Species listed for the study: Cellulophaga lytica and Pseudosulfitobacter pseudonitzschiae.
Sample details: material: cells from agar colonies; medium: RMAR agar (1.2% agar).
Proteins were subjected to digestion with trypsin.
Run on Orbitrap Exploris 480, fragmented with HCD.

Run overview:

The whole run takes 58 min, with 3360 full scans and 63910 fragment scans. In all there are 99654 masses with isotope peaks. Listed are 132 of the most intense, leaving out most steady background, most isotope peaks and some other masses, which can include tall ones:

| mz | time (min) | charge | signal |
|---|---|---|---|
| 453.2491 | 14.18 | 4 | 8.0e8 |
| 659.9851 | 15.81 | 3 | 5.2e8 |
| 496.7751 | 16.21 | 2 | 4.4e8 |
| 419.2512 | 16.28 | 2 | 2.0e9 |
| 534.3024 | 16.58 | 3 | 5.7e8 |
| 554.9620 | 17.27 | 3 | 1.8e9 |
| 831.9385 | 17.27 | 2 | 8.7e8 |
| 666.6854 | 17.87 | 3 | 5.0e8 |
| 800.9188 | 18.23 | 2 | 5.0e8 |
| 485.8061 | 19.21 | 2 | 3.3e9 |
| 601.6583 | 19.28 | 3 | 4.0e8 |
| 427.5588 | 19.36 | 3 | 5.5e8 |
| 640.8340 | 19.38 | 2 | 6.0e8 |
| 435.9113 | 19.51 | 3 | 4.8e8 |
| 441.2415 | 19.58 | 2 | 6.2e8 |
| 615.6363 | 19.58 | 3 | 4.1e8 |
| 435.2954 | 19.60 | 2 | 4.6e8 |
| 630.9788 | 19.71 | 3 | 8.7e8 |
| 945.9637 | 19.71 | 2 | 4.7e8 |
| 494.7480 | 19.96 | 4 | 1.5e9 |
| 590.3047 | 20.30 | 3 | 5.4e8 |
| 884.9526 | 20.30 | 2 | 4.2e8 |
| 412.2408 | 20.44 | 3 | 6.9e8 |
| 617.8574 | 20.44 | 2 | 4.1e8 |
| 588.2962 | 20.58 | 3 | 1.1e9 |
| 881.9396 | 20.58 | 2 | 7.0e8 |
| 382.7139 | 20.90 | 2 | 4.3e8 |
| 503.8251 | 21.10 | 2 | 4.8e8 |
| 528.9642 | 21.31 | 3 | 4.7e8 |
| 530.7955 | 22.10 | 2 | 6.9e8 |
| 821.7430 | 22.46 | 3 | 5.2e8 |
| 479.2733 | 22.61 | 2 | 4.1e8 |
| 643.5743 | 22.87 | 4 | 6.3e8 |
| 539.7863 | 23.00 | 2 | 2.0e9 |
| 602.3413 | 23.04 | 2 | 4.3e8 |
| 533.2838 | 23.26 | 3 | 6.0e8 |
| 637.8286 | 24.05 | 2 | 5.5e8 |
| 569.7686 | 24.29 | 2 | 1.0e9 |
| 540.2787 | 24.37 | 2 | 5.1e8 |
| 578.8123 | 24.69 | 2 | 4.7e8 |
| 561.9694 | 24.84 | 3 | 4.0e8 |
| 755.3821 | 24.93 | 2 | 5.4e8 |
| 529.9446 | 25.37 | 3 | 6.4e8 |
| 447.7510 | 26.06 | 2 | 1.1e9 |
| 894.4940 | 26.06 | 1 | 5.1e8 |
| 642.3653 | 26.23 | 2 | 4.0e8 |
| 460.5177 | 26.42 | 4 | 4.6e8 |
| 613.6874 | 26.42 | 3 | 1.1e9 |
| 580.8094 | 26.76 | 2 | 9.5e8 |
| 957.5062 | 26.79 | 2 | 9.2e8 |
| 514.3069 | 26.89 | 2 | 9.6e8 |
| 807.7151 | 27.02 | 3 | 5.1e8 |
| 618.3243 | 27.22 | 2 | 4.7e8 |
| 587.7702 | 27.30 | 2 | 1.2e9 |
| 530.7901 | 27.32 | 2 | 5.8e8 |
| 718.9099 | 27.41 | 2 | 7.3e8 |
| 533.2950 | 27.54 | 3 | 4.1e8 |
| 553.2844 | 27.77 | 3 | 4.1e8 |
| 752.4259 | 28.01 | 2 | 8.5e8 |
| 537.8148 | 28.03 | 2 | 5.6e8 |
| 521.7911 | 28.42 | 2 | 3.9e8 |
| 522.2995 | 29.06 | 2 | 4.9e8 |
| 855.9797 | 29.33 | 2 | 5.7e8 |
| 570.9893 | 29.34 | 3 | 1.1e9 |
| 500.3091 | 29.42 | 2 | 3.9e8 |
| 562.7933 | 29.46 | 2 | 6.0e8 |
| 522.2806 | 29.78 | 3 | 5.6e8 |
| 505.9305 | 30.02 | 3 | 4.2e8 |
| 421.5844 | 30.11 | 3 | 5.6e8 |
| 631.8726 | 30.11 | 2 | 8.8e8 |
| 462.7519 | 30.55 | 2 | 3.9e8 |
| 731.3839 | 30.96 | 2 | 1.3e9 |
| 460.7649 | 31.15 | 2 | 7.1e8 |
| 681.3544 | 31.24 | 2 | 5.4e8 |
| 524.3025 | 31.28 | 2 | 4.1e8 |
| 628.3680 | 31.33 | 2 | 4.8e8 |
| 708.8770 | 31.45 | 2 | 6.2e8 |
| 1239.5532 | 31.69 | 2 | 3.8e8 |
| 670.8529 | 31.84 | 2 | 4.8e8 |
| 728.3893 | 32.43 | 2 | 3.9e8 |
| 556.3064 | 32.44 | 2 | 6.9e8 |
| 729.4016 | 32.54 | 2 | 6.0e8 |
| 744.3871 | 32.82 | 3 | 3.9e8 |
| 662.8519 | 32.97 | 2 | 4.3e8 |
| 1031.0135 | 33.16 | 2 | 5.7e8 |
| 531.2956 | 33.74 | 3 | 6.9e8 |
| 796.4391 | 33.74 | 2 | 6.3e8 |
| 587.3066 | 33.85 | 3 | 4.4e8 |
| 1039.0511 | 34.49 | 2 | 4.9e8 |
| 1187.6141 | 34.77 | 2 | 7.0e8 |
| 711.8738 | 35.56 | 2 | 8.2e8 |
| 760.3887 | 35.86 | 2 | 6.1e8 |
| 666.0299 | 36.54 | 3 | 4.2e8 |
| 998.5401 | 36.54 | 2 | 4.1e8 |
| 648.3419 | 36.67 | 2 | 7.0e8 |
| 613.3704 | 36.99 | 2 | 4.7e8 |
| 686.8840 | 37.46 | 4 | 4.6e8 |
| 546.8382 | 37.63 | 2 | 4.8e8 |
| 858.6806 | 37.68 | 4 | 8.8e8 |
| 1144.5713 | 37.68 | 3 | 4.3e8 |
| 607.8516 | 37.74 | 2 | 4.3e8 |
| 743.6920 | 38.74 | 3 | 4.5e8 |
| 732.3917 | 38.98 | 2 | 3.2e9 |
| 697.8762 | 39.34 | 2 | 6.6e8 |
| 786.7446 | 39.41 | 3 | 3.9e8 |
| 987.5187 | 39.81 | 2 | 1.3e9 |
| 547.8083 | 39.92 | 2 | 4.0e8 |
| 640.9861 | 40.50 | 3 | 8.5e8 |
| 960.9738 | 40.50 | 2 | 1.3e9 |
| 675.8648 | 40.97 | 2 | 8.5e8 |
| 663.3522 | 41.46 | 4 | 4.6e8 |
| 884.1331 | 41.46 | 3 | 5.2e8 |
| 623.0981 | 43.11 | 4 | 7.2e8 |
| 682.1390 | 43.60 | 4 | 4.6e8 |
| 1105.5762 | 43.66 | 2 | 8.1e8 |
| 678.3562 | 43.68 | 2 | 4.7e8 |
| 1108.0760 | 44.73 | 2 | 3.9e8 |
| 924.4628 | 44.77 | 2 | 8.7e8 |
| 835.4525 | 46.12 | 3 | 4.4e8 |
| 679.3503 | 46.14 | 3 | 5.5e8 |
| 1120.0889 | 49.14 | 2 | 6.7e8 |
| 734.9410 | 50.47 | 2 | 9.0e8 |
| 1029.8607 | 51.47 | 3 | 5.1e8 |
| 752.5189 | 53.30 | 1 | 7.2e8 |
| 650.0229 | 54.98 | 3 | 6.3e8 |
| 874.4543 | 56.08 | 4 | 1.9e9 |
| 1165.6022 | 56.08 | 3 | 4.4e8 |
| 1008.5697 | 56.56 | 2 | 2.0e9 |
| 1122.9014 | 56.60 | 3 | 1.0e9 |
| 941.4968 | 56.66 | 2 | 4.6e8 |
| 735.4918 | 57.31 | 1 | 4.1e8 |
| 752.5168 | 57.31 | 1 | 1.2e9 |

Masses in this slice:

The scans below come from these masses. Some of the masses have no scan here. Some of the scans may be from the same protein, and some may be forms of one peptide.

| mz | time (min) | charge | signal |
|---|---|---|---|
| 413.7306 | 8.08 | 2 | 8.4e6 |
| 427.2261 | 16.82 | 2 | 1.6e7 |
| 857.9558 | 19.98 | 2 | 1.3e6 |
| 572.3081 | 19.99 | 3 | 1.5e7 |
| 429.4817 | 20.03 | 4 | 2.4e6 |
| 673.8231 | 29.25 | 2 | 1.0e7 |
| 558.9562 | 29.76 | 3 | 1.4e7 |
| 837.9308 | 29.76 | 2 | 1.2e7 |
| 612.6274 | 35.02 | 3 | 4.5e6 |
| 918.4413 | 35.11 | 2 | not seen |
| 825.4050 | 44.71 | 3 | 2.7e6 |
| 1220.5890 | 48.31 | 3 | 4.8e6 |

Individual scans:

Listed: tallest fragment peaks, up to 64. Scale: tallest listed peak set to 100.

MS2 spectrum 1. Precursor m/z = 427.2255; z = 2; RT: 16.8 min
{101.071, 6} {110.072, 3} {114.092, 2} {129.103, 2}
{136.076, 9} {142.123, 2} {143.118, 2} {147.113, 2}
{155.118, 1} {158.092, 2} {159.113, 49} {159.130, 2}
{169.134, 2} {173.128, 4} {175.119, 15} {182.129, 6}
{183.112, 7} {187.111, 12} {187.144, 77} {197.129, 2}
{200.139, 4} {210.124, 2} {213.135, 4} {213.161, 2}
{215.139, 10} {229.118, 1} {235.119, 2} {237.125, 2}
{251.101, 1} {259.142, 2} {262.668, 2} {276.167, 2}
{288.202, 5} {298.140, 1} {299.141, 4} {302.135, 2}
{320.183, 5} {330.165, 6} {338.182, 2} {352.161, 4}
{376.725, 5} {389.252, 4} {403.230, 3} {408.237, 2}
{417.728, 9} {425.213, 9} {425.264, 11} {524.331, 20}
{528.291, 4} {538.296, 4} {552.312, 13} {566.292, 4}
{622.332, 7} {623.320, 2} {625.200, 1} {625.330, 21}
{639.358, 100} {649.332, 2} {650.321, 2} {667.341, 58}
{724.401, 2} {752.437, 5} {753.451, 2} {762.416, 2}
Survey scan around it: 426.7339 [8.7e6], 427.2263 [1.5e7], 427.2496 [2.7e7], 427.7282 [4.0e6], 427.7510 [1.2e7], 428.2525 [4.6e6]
Matches:
  SVDYITR, probability 0.85
Source protein: Beta-galactosidase (Celly_0405, F0RIB4)
Assigned peaks: [(175.119, "y1"), (276.167, "y2"), (389.252, "y3"), (552.312, "y4"), (667.341, "y5"), (302.135, "b3"), (158.092, "y1-NH3"), (259.142, "y2-NH3"), (649.332, "y5-H2O"), (650.321, "y5-NH3"), (159.113, "a2"), (136.076, "Y immonium")]
Likely interfering peptide: TIDVHIR, charge 2, m/z 427.25; its peaks: b2 215.139, y2 288.202, b3 330.165, y3 425.264, y4 524.331, b5 566.292, y5 639.358, y6 752.437

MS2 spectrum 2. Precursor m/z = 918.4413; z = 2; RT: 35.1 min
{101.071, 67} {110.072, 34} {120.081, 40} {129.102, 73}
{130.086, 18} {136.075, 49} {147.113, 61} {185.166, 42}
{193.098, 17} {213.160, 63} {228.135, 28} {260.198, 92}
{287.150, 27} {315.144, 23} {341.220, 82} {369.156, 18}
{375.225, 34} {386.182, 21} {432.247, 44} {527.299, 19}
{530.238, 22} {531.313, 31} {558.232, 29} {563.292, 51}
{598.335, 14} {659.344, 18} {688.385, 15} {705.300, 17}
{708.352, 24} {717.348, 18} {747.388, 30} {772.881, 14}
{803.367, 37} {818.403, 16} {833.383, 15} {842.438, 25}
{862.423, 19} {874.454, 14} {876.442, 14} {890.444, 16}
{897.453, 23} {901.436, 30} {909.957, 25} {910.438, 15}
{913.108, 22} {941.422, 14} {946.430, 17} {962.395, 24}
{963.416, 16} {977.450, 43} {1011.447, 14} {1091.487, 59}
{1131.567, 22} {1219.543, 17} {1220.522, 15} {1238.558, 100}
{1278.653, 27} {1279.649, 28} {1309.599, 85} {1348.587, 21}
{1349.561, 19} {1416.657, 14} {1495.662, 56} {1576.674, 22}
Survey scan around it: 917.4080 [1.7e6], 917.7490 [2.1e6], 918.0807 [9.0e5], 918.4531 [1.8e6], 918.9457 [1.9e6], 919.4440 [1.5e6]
Matches:
  GYAEHFQEWAEIDLK, probability 0.90
Source protein: Beta-galactosidase (Celly_0405, F0RIB4)
Assigned peaks: [(147.113, "y1"), (260.198, "y2"), (375.225, "y3"), (688.385, "y6"), (874.454, "y7"), (1131.567, "y9"), (1278.653, "y10"), (708.352, "y11(2+)"), (772.881, "y12(2+)"), (558.232, "b5"), (705.300, "b6"), (962.395, "b8"), (1576.674, "b13"), (129.102, "y1-H2O"), (130.086, "y1-NH3"), (193.098, "a2"), (530.238, "a5"), (101.071, "Q immonium"), (110.072, "H immonium"), (120.081, "F immonium"), (136.075, "Y immonium"), (1279.649, "y10 isotope")]

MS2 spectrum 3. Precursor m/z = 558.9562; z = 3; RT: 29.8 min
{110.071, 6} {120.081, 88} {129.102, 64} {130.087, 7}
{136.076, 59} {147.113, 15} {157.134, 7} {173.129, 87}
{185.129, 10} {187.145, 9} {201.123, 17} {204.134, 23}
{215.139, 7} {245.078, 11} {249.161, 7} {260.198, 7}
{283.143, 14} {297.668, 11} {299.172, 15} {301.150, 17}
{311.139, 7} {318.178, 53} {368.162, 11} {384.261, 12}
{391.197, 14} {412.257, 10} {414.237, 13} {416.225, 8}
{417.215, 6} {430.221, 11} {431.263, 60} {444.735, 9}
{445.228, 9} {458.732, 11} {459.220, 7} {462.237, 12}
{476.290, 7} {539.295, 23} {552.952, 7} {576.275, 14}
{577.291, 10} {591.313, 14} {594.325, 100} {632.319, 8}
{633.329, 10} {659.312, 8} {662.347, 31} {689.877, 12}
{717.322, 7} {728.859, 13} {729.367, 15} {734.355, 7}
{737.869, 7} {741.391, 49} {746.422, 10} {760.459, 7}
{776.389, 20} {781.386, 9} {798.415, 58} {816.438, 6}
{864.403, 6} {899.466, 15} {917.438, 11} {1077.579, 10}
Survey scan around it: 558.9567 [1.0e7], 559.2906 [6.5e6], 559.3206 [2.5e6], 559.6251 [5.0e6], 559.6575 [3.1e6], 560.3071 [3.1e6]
Matches:
  SIKFDANTGFYLNGK, probability 0.99
Source protein: Beta-galactosidase (Celly_0405, F0RIB4)
Assigned peaks: [(147.113, "y1"), (204.134, "y2"), (318.178, "y3"), (431.263, "y4"), (594.325, "y5"), (297.668, "y5(2+)"), (741.391, "y6"), (798.415, "y7"), (899.466, "y8"), (737.869, "y13(2+)"), (201.123, "b2"), (476.290, "b4"), (591.313, "b5"), (662.347, "b6"), (776.389, "b7"), (129.102, "y1-H2O"), (130.087, "y1-NH3"), (301.150, "y3-NH3"), (414.237, "y4-NH3"), (781.386, "y7-NH3"), (391.197, "y7-NH3(2+)"), (728.859, "y13-H2O(2+)"), (430.221, "b8-H2O(2+)"), (917.438, "b9-NH3"), (458.732, "b9-H2O(2+)"), (459.220, "b9-NH3(2+)"), (173.129, "a2"), (552.952, "parent-H2O(3+)"), (283.143, "int FY-CO"), (311.139, "int FY"), (368.162, "int GFY"), (462.237, "int KFDA"), (120.081, "F immonium"), (136.076, "Y immonium"), (729.367, "y13-H2O(2+) isotope")]

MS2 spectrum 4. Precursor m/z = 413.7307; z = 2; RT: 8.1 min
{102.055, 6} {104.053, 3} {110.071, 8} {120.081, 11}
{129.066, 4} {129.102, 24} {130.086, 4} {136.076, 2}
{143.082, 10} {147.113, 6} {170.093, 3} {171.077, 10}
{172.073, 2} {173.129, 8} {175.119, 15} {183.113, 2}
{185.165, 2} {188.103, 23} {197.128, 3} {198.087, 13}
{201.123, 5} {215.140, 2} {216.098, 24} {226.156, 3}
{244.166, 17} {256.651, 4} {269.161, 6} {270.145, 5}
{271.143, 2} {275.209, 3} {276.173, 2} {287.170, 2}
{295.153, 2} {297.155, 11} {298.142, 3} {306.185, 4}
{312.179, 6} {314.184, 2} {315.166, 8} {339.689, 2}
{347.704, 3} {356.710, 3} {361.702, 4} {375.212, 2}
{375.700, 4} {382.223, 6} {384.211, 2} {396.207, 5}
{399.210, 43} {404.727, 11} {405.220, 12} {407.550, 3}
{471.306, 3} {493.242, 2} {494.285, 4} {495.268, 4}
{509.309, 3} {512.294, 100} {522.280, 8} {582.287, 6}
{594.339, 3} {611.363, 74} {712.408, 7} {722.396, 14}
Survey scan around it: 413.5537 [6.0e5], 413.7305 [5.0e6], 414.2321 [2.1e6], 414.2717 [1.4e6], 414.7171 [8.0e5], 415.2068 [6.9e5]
Matches:
  NTVLSHR, probability 0.99
Source protein: Beta-galactosidase (Celly_0405, F0RIB4)
Assigned peaks: [(175.119, "y1"), (312.179, "y2"), (399.210, "y3"), (512.294, "y4"), (256.651, "y4(2+)"), (611.363, "y5"), (306.185, "y5(2+)"), (712.408, "y6"), (356.710, "y6(2+)"), (216.098, "b2"), (315.166, "b3"), (295.153, "y2-NH3"), (494.285, "y4-H2O"), (495.268, "y4-NH3"), (594.339, "y5-NH3"), (347.704, "y6-H2O(2+)"), (198.087, "b2-H2O"), (297.155, "b3-H2O"), (298.142, "b3-NH3"), (188.103, "a2"), (287.170, "a3"), (404.727, "parent-H2O(2+)"), (405.220, "parent-NH3(2+)"), (173.129, "int TV-CO"), (183.113, "int TV-H2O"), (201.123, "int TV"), (110.071, "H immonium")]

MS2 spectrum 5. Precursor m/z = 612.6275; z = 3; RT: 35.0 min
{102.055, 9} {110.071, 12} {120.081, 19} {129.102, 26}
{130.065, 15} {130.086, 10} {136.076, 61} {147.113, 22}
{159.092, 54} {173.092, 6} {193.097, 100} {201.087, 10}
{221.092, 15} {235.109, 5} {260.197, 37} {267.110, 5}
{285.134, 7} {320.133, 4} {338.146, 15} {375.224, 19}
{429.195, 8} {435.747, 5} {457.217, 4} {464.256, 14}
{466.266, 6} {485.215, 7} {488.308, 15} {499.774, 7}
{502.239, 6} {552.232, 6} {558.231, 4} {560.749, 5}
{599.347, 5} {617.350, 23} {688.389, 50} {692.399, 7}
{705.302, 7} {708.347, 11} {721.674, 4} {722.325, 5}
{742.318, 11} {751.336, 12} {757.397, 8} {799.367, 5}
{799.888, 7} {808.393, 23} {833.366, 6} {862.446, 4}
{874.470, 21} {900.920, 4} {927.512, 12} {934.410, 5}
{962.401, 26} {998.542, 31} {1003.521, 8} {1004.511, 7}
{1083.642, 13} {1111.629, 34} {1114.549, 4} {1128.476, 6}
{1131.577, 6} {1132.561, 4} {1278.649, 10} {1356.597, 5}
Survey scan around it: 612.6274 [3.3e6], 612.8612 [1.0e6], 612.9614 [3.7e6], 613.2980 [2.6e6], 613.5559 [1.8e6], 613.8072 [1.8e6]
Same neutral mass as scan 2, in a different charge state and at about the same time. Recurring here: that scan's y1, y2, y3, y6, y7, y9, y10 and y11(2+).
Matches:
  GYAEHFQEWAEIDLK, probability 0.99
Source protein: Beta-galactosidase (Celly_0405, F0RIB4)
Assigned peaks: [(147.113, "y1"), (260.197, "y2"), (375.224, "y3"), (488.308, "y4"), (617.350, "y5"), (688.389, "y6"), (874.470, "y7"), (1003.521, "y8"), (1131.577, "y9"), (1278.649, "y10"), (708.347, "y11(2+)"), (808.393, "y13(2+)"), (221.092, "b2"), (558.231, "b5"), (705.302, "b6"), (833.366, "b7"), (962.401, "b8"), (129.102, "y1-H2O"), (130.086, "y1-NH3"), (599.347, "y5-H2O"), (1114.549, "y9-NH3"), (799.888, "y13-NH3(2+)"), (722.325, "b12-H2O(2+)"), (193.097, "a2"), (934.410, "a8"), (173.092, "int AE-CO"), (201.087, "int AE"), (235.109, "int YA"), (267.110, "int EH"), (285.134, "int HF"), (320.133, "int AEH-H2O"), (338.146, "int AEH"), (429.195, "int AEID"), (485.215, "int AEHF"), (102.055, "E immonium"), (110.071, "H immonium"), (120.081, "F immonium"), (136.076, "Y immonium"), (159.092, "W immonium")]

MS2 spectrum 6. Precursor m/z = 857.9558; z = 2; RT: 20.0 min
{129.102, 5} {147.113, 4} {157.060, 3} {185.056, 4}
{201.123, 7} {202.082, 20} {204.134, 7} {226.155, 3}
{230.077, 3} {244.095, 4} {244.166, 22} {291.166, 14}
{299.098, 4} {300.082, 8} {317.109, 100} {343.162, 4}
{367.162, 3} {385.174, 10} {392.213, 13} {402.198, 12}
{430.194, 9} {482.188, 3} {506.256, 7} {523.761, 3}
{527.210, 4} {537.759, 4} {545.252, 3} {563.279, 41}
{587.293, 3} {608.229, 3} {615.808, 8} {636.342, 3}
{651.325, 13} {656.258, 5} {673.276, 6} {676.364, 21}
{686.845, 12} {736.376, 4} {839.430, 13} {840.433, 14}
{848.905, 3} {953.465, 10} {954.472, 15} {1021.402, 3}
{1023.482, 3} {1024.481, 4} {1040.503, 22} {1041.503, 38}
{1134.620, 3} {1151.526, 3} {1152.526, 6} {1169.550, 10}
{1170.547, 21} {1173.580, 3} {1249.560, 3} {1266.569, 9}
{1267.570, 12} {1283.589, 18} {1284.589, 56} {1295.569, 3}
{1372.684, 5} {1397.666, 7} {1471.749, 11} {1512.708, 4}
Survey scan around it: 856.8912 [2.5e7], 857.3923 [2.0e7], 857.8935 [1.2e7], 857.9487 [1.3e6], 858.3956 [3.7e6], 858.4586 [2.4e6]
Matches:
  GVC[+71.0371]LHHDAGLVGAAVPK, probability 0.90
Source protein: Beta-galactosidase (Celly_0405, F0RIB4)
Assigned peaks: [(147.113, "y1"), (244.166, "y2"), (1134.620, "y12"), (636.342, "y13(2+)"), (537.759, "b10(2+)"), (1173.580, "b11"), (587.293, "b11(2+)"), (615.808, "b12(2+)"), (651.325, "b13(2+)"), (1372.684, "b14"), (686.845, "b14(2+)"), (1471.749, "b15"), (736.376, "b15(2+)"), (226.155, "y2-H2O"), (563.279, "b5-H2O"), (129.102, "a2")]
Likely interfering peptide: SNDINESNYLGNTSGK, charge 2, m/z 856.89; its peaks: b2 202.082, y2 204.134, y3 291.166, b3 317.109, y4 392.213, b4 430.194, y5 506.256, b6 673.276, y7 676.364, y8 839.430, y9 953.465, y10 1040.503, y11 1169.550, y12 1283.589

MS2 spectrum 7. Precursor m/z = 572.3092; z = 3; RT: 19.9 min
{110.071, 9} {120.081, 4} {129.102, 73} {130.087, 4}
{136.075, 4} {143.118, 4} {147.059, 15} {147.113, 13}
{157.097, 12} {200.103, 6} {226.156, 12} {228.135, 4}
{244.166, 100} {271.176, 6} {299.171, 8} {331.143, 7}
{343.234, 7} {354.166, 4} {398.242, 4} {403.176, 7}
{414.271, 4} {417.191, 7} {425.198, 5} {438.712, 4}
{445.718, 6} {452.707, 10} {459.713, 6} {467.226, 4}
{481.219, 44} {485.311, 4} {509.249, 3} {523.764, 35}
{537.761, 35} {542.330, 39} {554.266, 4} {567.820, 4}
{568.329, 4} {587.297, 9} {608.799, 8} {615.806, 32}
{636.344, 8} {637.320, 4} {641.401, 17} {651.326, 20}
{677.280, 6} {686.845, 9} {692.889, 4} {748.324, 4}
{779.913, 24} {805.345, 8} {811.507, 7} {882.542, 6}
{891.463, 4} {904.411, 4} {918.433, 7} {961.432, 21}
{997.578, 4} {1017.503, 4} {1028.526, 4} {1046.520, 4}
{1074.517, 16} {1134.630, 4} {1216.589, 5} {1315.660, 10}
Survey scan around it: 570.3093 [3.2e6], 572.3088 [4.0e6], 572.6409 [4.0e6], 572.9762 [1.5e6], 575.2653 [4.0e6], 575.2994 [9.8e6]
Same neutral mass as scan 6, in a different charge state and at about the same time. The peaks in common include scan 6's b11(2+), b12(2+), b13(2+), b14(2+), y1, y2, y12 and y13(2+).
Matches:
  GVC[+71.0371]LHHDAGLVGAAVPK, probability 0.90
Source protein: Beta-galactosidase (Celly_0405, F0RIB4)
Assigned peaks: [(147.113, "y1"), (244.166, "y2"), (343.234, "y3"), (414.271, "y4"), (485.311, "y5"), (542.330, "y6"), (641.401, "y7"), (811.507, "y9"), (882.542, "y10"), (997.578, "y11"), (1134.630, "y12"), (567.820, "y12(2+)"), (636.344, "y13(2+)"), (692.889, "y14(2+)"), (779.913, "y15(2+)"), (157.097, "b2"), (331.143, "b3"), (417.191, "b7(2+)"), (904.411, "b8"), (452.707, "b8(2+)"), (961.432, "b9"), (481.219, "b9(2+)"), (1074.517, "b10"), (537.761, "b10(2+)"), (587.297, "b11(2+)"), (615.806, "b12(2+)"), (651.326, "b13(2+)"), (686.845, "b14(2+)"), (130.087, "y1-NH3"), (226.156, "y2-H2O"), (129.102, "a2"), (1046.520, "a10"), (200.103, "int GAA"), (228.135, "int VGA"), (299.171, "int VGAA"), (425.198, "int C[+71.0371]LH"), (110.071, "H immonium")]

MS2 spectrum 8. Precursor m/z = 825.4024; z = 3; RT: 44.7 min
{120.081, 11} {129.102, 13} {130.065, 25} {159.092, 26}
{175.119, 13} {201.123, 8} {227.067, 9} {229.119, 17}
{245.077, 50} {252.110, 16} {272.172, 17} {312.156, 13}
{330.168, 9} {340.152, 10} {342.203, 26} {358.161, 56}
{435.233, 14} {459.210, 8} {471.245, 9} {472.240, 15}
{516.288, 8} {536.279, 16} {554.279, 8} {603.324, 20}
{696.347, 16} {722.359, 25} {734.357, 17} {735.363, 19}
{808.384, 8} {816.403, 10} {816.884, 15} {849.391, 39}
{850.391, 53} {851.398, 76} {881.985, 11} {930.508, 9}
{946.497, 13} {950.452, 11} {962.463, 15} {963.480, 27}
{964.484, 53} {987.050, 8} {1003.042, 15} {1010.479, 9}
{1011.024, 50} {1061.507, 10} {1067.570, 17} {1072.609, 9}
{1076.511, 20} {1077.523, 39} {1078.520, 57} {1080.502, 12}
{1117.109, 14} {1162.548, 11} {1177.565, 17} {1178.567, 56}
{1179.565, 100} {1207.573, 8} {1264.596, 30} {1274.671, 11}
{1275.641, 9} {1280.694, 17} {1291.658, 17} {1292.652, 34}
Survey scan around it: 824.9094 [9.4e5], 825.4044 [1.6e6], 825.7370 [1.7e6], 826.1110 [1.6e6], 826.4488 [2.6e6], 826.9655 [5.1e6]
Matches:
  NHPSIFQWSIGNEIEWTYPR, probability 0.98
Source protein: Beta-galactosidase (Celly_0405, F0RIB4)
Assigned peaks: [(175.119, "y1"), (272.172, "y2"), (435.233, "y3"), (536.279, "y4"), (722.359, "y5"), (851.398, "y6"), (964.484, "y7"), (1207.573, "y9"), (1264.596, "y10"), (963.480, "y15(2+)"), (252.110, "b2"), (696.347, "b6"), (1010.479, "b8"), (1076.511, "y8-NH3"), (816.884, "y13-H2O(2+)"), (1080.502, "b9-NH3"), (120.081, "F immonium"), (159.092, "W immonium")]

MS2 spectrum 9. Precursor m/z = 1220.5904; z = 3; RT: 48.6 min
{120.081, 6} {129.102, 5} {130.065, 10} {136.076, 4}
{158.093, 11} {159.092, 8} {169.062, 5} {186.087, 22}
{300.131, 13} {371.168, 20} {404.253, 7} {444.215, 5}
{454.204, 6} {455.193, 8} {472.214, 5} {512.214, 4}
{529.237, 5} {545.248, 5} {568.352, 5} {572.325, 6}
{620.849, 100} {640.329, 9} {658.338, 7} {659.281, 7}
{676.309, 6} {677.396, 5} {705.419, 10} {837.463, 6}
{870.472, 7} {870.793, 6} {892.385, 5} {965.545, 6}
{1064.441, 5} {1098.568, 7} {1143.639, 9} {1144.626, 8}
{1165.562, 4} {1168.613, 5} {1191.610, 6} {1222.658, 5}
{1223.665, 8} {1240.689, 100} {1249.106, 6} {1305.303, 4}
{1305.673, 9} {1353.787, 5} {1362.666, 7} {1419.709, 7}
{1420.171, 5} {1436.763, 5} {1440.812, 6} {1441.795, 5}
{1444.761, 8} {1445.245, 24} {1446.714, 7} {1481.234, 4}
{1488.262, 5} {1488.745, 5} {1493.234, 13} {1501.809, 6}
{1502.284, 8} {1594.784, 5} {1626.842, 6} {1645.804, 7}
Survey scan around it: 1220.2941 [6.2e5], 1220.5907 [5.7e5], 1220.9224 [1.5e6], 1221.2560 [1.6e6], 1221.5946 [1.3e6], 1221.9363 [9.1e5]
Matches:
  NANATGFFNNIDWSGNYFWSLPPNNISTIKEK, probability 0.90
Source protein: Beta-galactosidase (Celly_0405, F0RIB4)
Assigned peaks: [(404.253, "y3"), (705.419, "y6"), (1143.639, "y10"), (572.325, "y10(2+)"), (1240.689, "y11"), (620.849, "y11(2+)"), (1353.787, "y12"), (677.396, "y12(2+)"), (1440.812, "y13"), (1594.784, "y27(2+)"), (186.087, "b2"), (300.131, "b3"), (371.168, "b4"), (472.214, "b5"), (529.237, "b6"), (676.309, "b7"), (129.102, "y1-H2O"), (1223.665, "y11-NH3"), (169.062, "b2-NH3"), (454.204, "b5-H2O"), (455.193, "b5-NH3"), (512.214, "b6-NH3"), (659.281, "b7-NH3"), (158.093, "a2"), (120.081, "F immonium"), (136.076, "Y immonium"), (159.092, "W immonium")]

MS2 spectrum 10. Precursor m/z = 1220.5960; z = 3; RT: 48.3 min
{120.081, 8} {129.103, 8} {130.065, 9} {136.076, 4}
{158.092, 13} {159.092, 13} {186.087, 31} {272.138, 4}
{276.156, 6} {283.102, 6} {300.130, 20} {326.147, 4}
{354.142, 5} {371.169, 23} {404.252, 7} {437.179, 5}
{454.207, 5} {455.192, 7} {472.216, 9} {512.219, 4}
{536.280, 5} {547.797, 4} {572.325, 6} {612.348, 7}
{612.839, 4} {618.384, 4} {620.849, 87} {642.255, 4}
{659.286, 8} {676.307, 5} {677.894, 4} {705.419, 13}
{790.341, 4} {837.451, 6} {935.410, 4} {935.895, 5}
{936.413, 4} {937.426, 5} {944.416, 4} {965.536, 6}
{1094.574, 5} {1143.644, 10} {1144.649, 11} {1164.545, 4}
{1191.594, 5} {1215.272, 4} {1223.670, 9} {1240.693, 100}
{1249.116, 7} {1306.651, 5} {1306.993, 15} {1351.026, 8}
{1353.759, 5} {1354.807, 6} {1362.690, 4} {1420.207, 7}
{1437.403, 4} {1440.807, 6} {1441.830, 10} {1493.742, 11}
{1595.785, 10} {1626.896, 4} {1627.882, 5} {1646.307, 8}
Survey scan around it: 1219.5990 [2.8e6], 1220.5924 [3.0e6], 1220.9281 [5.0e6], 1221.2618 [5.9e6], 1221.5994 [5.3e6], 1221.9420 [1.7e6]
The same precursor as scan 9 and at about the same time. The peaks in common include scan 9's b7, y3, y6, y10, y10(2+), y11, y11(2+) and y13.
Matches:
  NANATGFFNNIDWSGNYFWSLPPNNISTIKEK, probability 0.99
Source protein: Beta-galactosidase (Celly_0405, F0RIB4)
Assigned peaks: [(276.156, "y2"), (404.252, "y3"), (618.384, "y5"), (705.419, "y6"), (1143.644, "y10"), (572.325, "y10(2+)"), (1240.693, "y11"), (620.849, "y11(2+)"), (1440.807, "y13"), (1626.896, "y14"), (186.087, "b2"), (300.130, "b3"), (371.169, "b4"), (472.216, "b5"), (676.307, "b7"), (937.426, "b9"), (1164.545, "b11"), (129.103, "y1-H2O"), (1223.670, "y11-NH3"), (283.102, "b3-NH3"), (354.142, "b4-NH3"), (454.207, "b5-H2O"), (455.192, "b5-NH3"), (659.286, "b7-NH3"), (158.092, "a2"), (272.138, "a3"), (326.147, "int PNN"), (120.081, "F immonium"), (136.076, "Y immonium"), (159.092, "W immonium"), (1144.649, "y10 isotope")]

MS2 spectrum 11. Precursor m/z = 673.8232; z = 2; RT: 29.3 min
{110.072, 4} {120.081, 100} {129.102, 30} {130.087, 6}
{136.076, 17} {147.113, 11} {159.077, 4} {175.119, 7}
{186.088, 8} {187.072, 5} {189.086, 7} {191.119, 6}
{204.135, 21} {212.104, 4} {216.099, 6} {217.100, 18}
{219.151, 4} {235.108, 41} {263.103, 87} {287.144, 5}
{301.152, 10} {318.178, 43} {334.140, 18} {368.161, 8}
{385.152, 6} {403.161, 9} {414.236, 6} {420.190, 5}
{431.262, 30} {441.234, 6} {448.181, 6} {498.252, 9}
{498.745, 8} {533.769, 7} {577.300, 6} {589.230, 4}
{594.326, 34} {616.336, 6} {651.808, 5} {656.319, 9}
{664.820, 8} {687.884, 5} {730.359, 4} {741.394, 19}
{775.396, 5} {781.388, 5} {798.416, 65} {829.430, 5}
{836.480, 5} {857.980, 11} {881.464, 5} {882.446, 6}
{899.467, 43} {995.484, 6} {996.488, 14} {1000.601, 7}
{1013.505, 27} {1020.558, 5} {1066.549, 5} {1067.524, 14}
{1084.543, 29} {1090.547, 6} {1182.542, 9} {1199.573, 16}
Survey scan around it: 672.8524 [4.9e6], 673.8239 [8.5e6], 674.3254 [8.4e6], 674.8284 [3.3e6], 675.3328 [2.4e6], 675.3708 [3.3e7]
Relative to scan 3, the neutral mass is about 328.21 Da lighter. The peaks in common include scan 3's y1, y2, y3, y4, y5, y6, y7 and y8. Shifted by that mass: that scan's b5 to 263.103 (b2 here), b6 to 334.140 (b3 here), b7 to 448.181 (b4 here).
Matches:
  FDANTGFYLNGK, probability 0.99
Source protein: Beta-galactosidase (Celly_0405, F0RIB4)
Assigned peaks: [(147.113, "y1"), (204.135, "y2"), (318.178, "y3"), (431.262, "y4"), (594.326, "y5"), (741.394, "y6"), (798.416, "y7"), (899.467, "y8"), (1013.505, "y9"), (1084.543, "y10"), (1199.573, "y11"), (263.103, "b2"), (334.140, "b3"), (448.181, "b4"), (129.102, "y1-H2O"), (130.087, "y1-NH3"), (301.152, "y3-NH3"), (414.236, "y4-NH3"), (577.300, "y5-NH3"), (781.388, "y7-NH3"), (441.234, "y8-H2O(2+)"), (996.488, "y9-NH3"), (498.252, "y9-H2O(2+)"), (498.745, "y9-NH3(2+)"), (1067.524, "y10-NH3"), (533.769, "y10-H2O(2+)"), (589.230, "b6-NH3"), (235.108, "a2"), (420.190, "a4"), (664.820, "parent-H2O(2+)"), (159.077, "int TG"), (186.088, "int AN"), (187.072, "int DA"), (216.099, "int NT"), (368.161, "int GFY"), (120.081, "F immonium"), (136.076, "Y immonium")]

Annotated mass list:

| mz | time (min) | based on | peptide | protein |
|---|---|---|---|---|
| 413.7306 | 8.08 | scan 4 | NTVLSHR | Beta-galactosidase (F0RIB4) |
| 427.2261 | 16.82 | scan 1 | SVDYITR | Beta-galactosidase (F0RIB4) |
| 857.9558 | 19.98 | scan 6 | GVC[+71.0371]LHHDAGLVGAAVPK | Beta-galactosidase (F0RIB4) |
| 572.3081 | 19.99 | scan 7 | GVC[+71.0371]LHHDAGLVGAAVPK | Beta-galactosidase (F0RIB4) |
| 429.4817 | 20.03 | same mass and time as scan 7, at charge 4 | GVC[+71.0371]LHHDAGLVGAAVPK | Beta-galactosidase (F0RIB4) |
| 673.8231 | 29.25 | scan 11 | FDANTGFYLNGK | Beta-galactosidase (F0RIB4) |
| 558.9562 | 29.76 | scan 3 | SIKFDANTGFYLNGK | Beta-galactosidase (F0RIB4) |
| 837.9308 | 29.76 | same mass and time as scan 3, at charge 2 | SIKFDANTGFYLNGK | Beta-galactosidase (F0RIB4) |
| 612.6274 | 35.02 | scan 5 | GYAEHFQEWAEIDLK | Beta-galactosidase (F0RIB4) |
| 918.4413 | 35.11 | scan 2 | GYAEHFQEWAEIDLK | Beta-galactosidase (F0RIB4) |
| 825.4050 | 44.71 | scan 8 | NHPSIFQWSIGNEIEWTYPR | Beta-galactosidase (F0RIB4) |
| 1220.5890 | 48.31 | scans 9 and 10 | NANATGFFNNIDWSGNYFWSLPPNNISTIKEK | Beta-galactosidase (F0RIB4) |

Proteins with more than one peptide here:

- Scans 1, 2, 3, 4, 5, 6, 7, 8, 9, 10 and 11: 8 peptides of Beta-galactosidase (Celly_0405, F0RIB4). These scans cover residues 289-303, 309-325 and 387-467 of its 843 residues.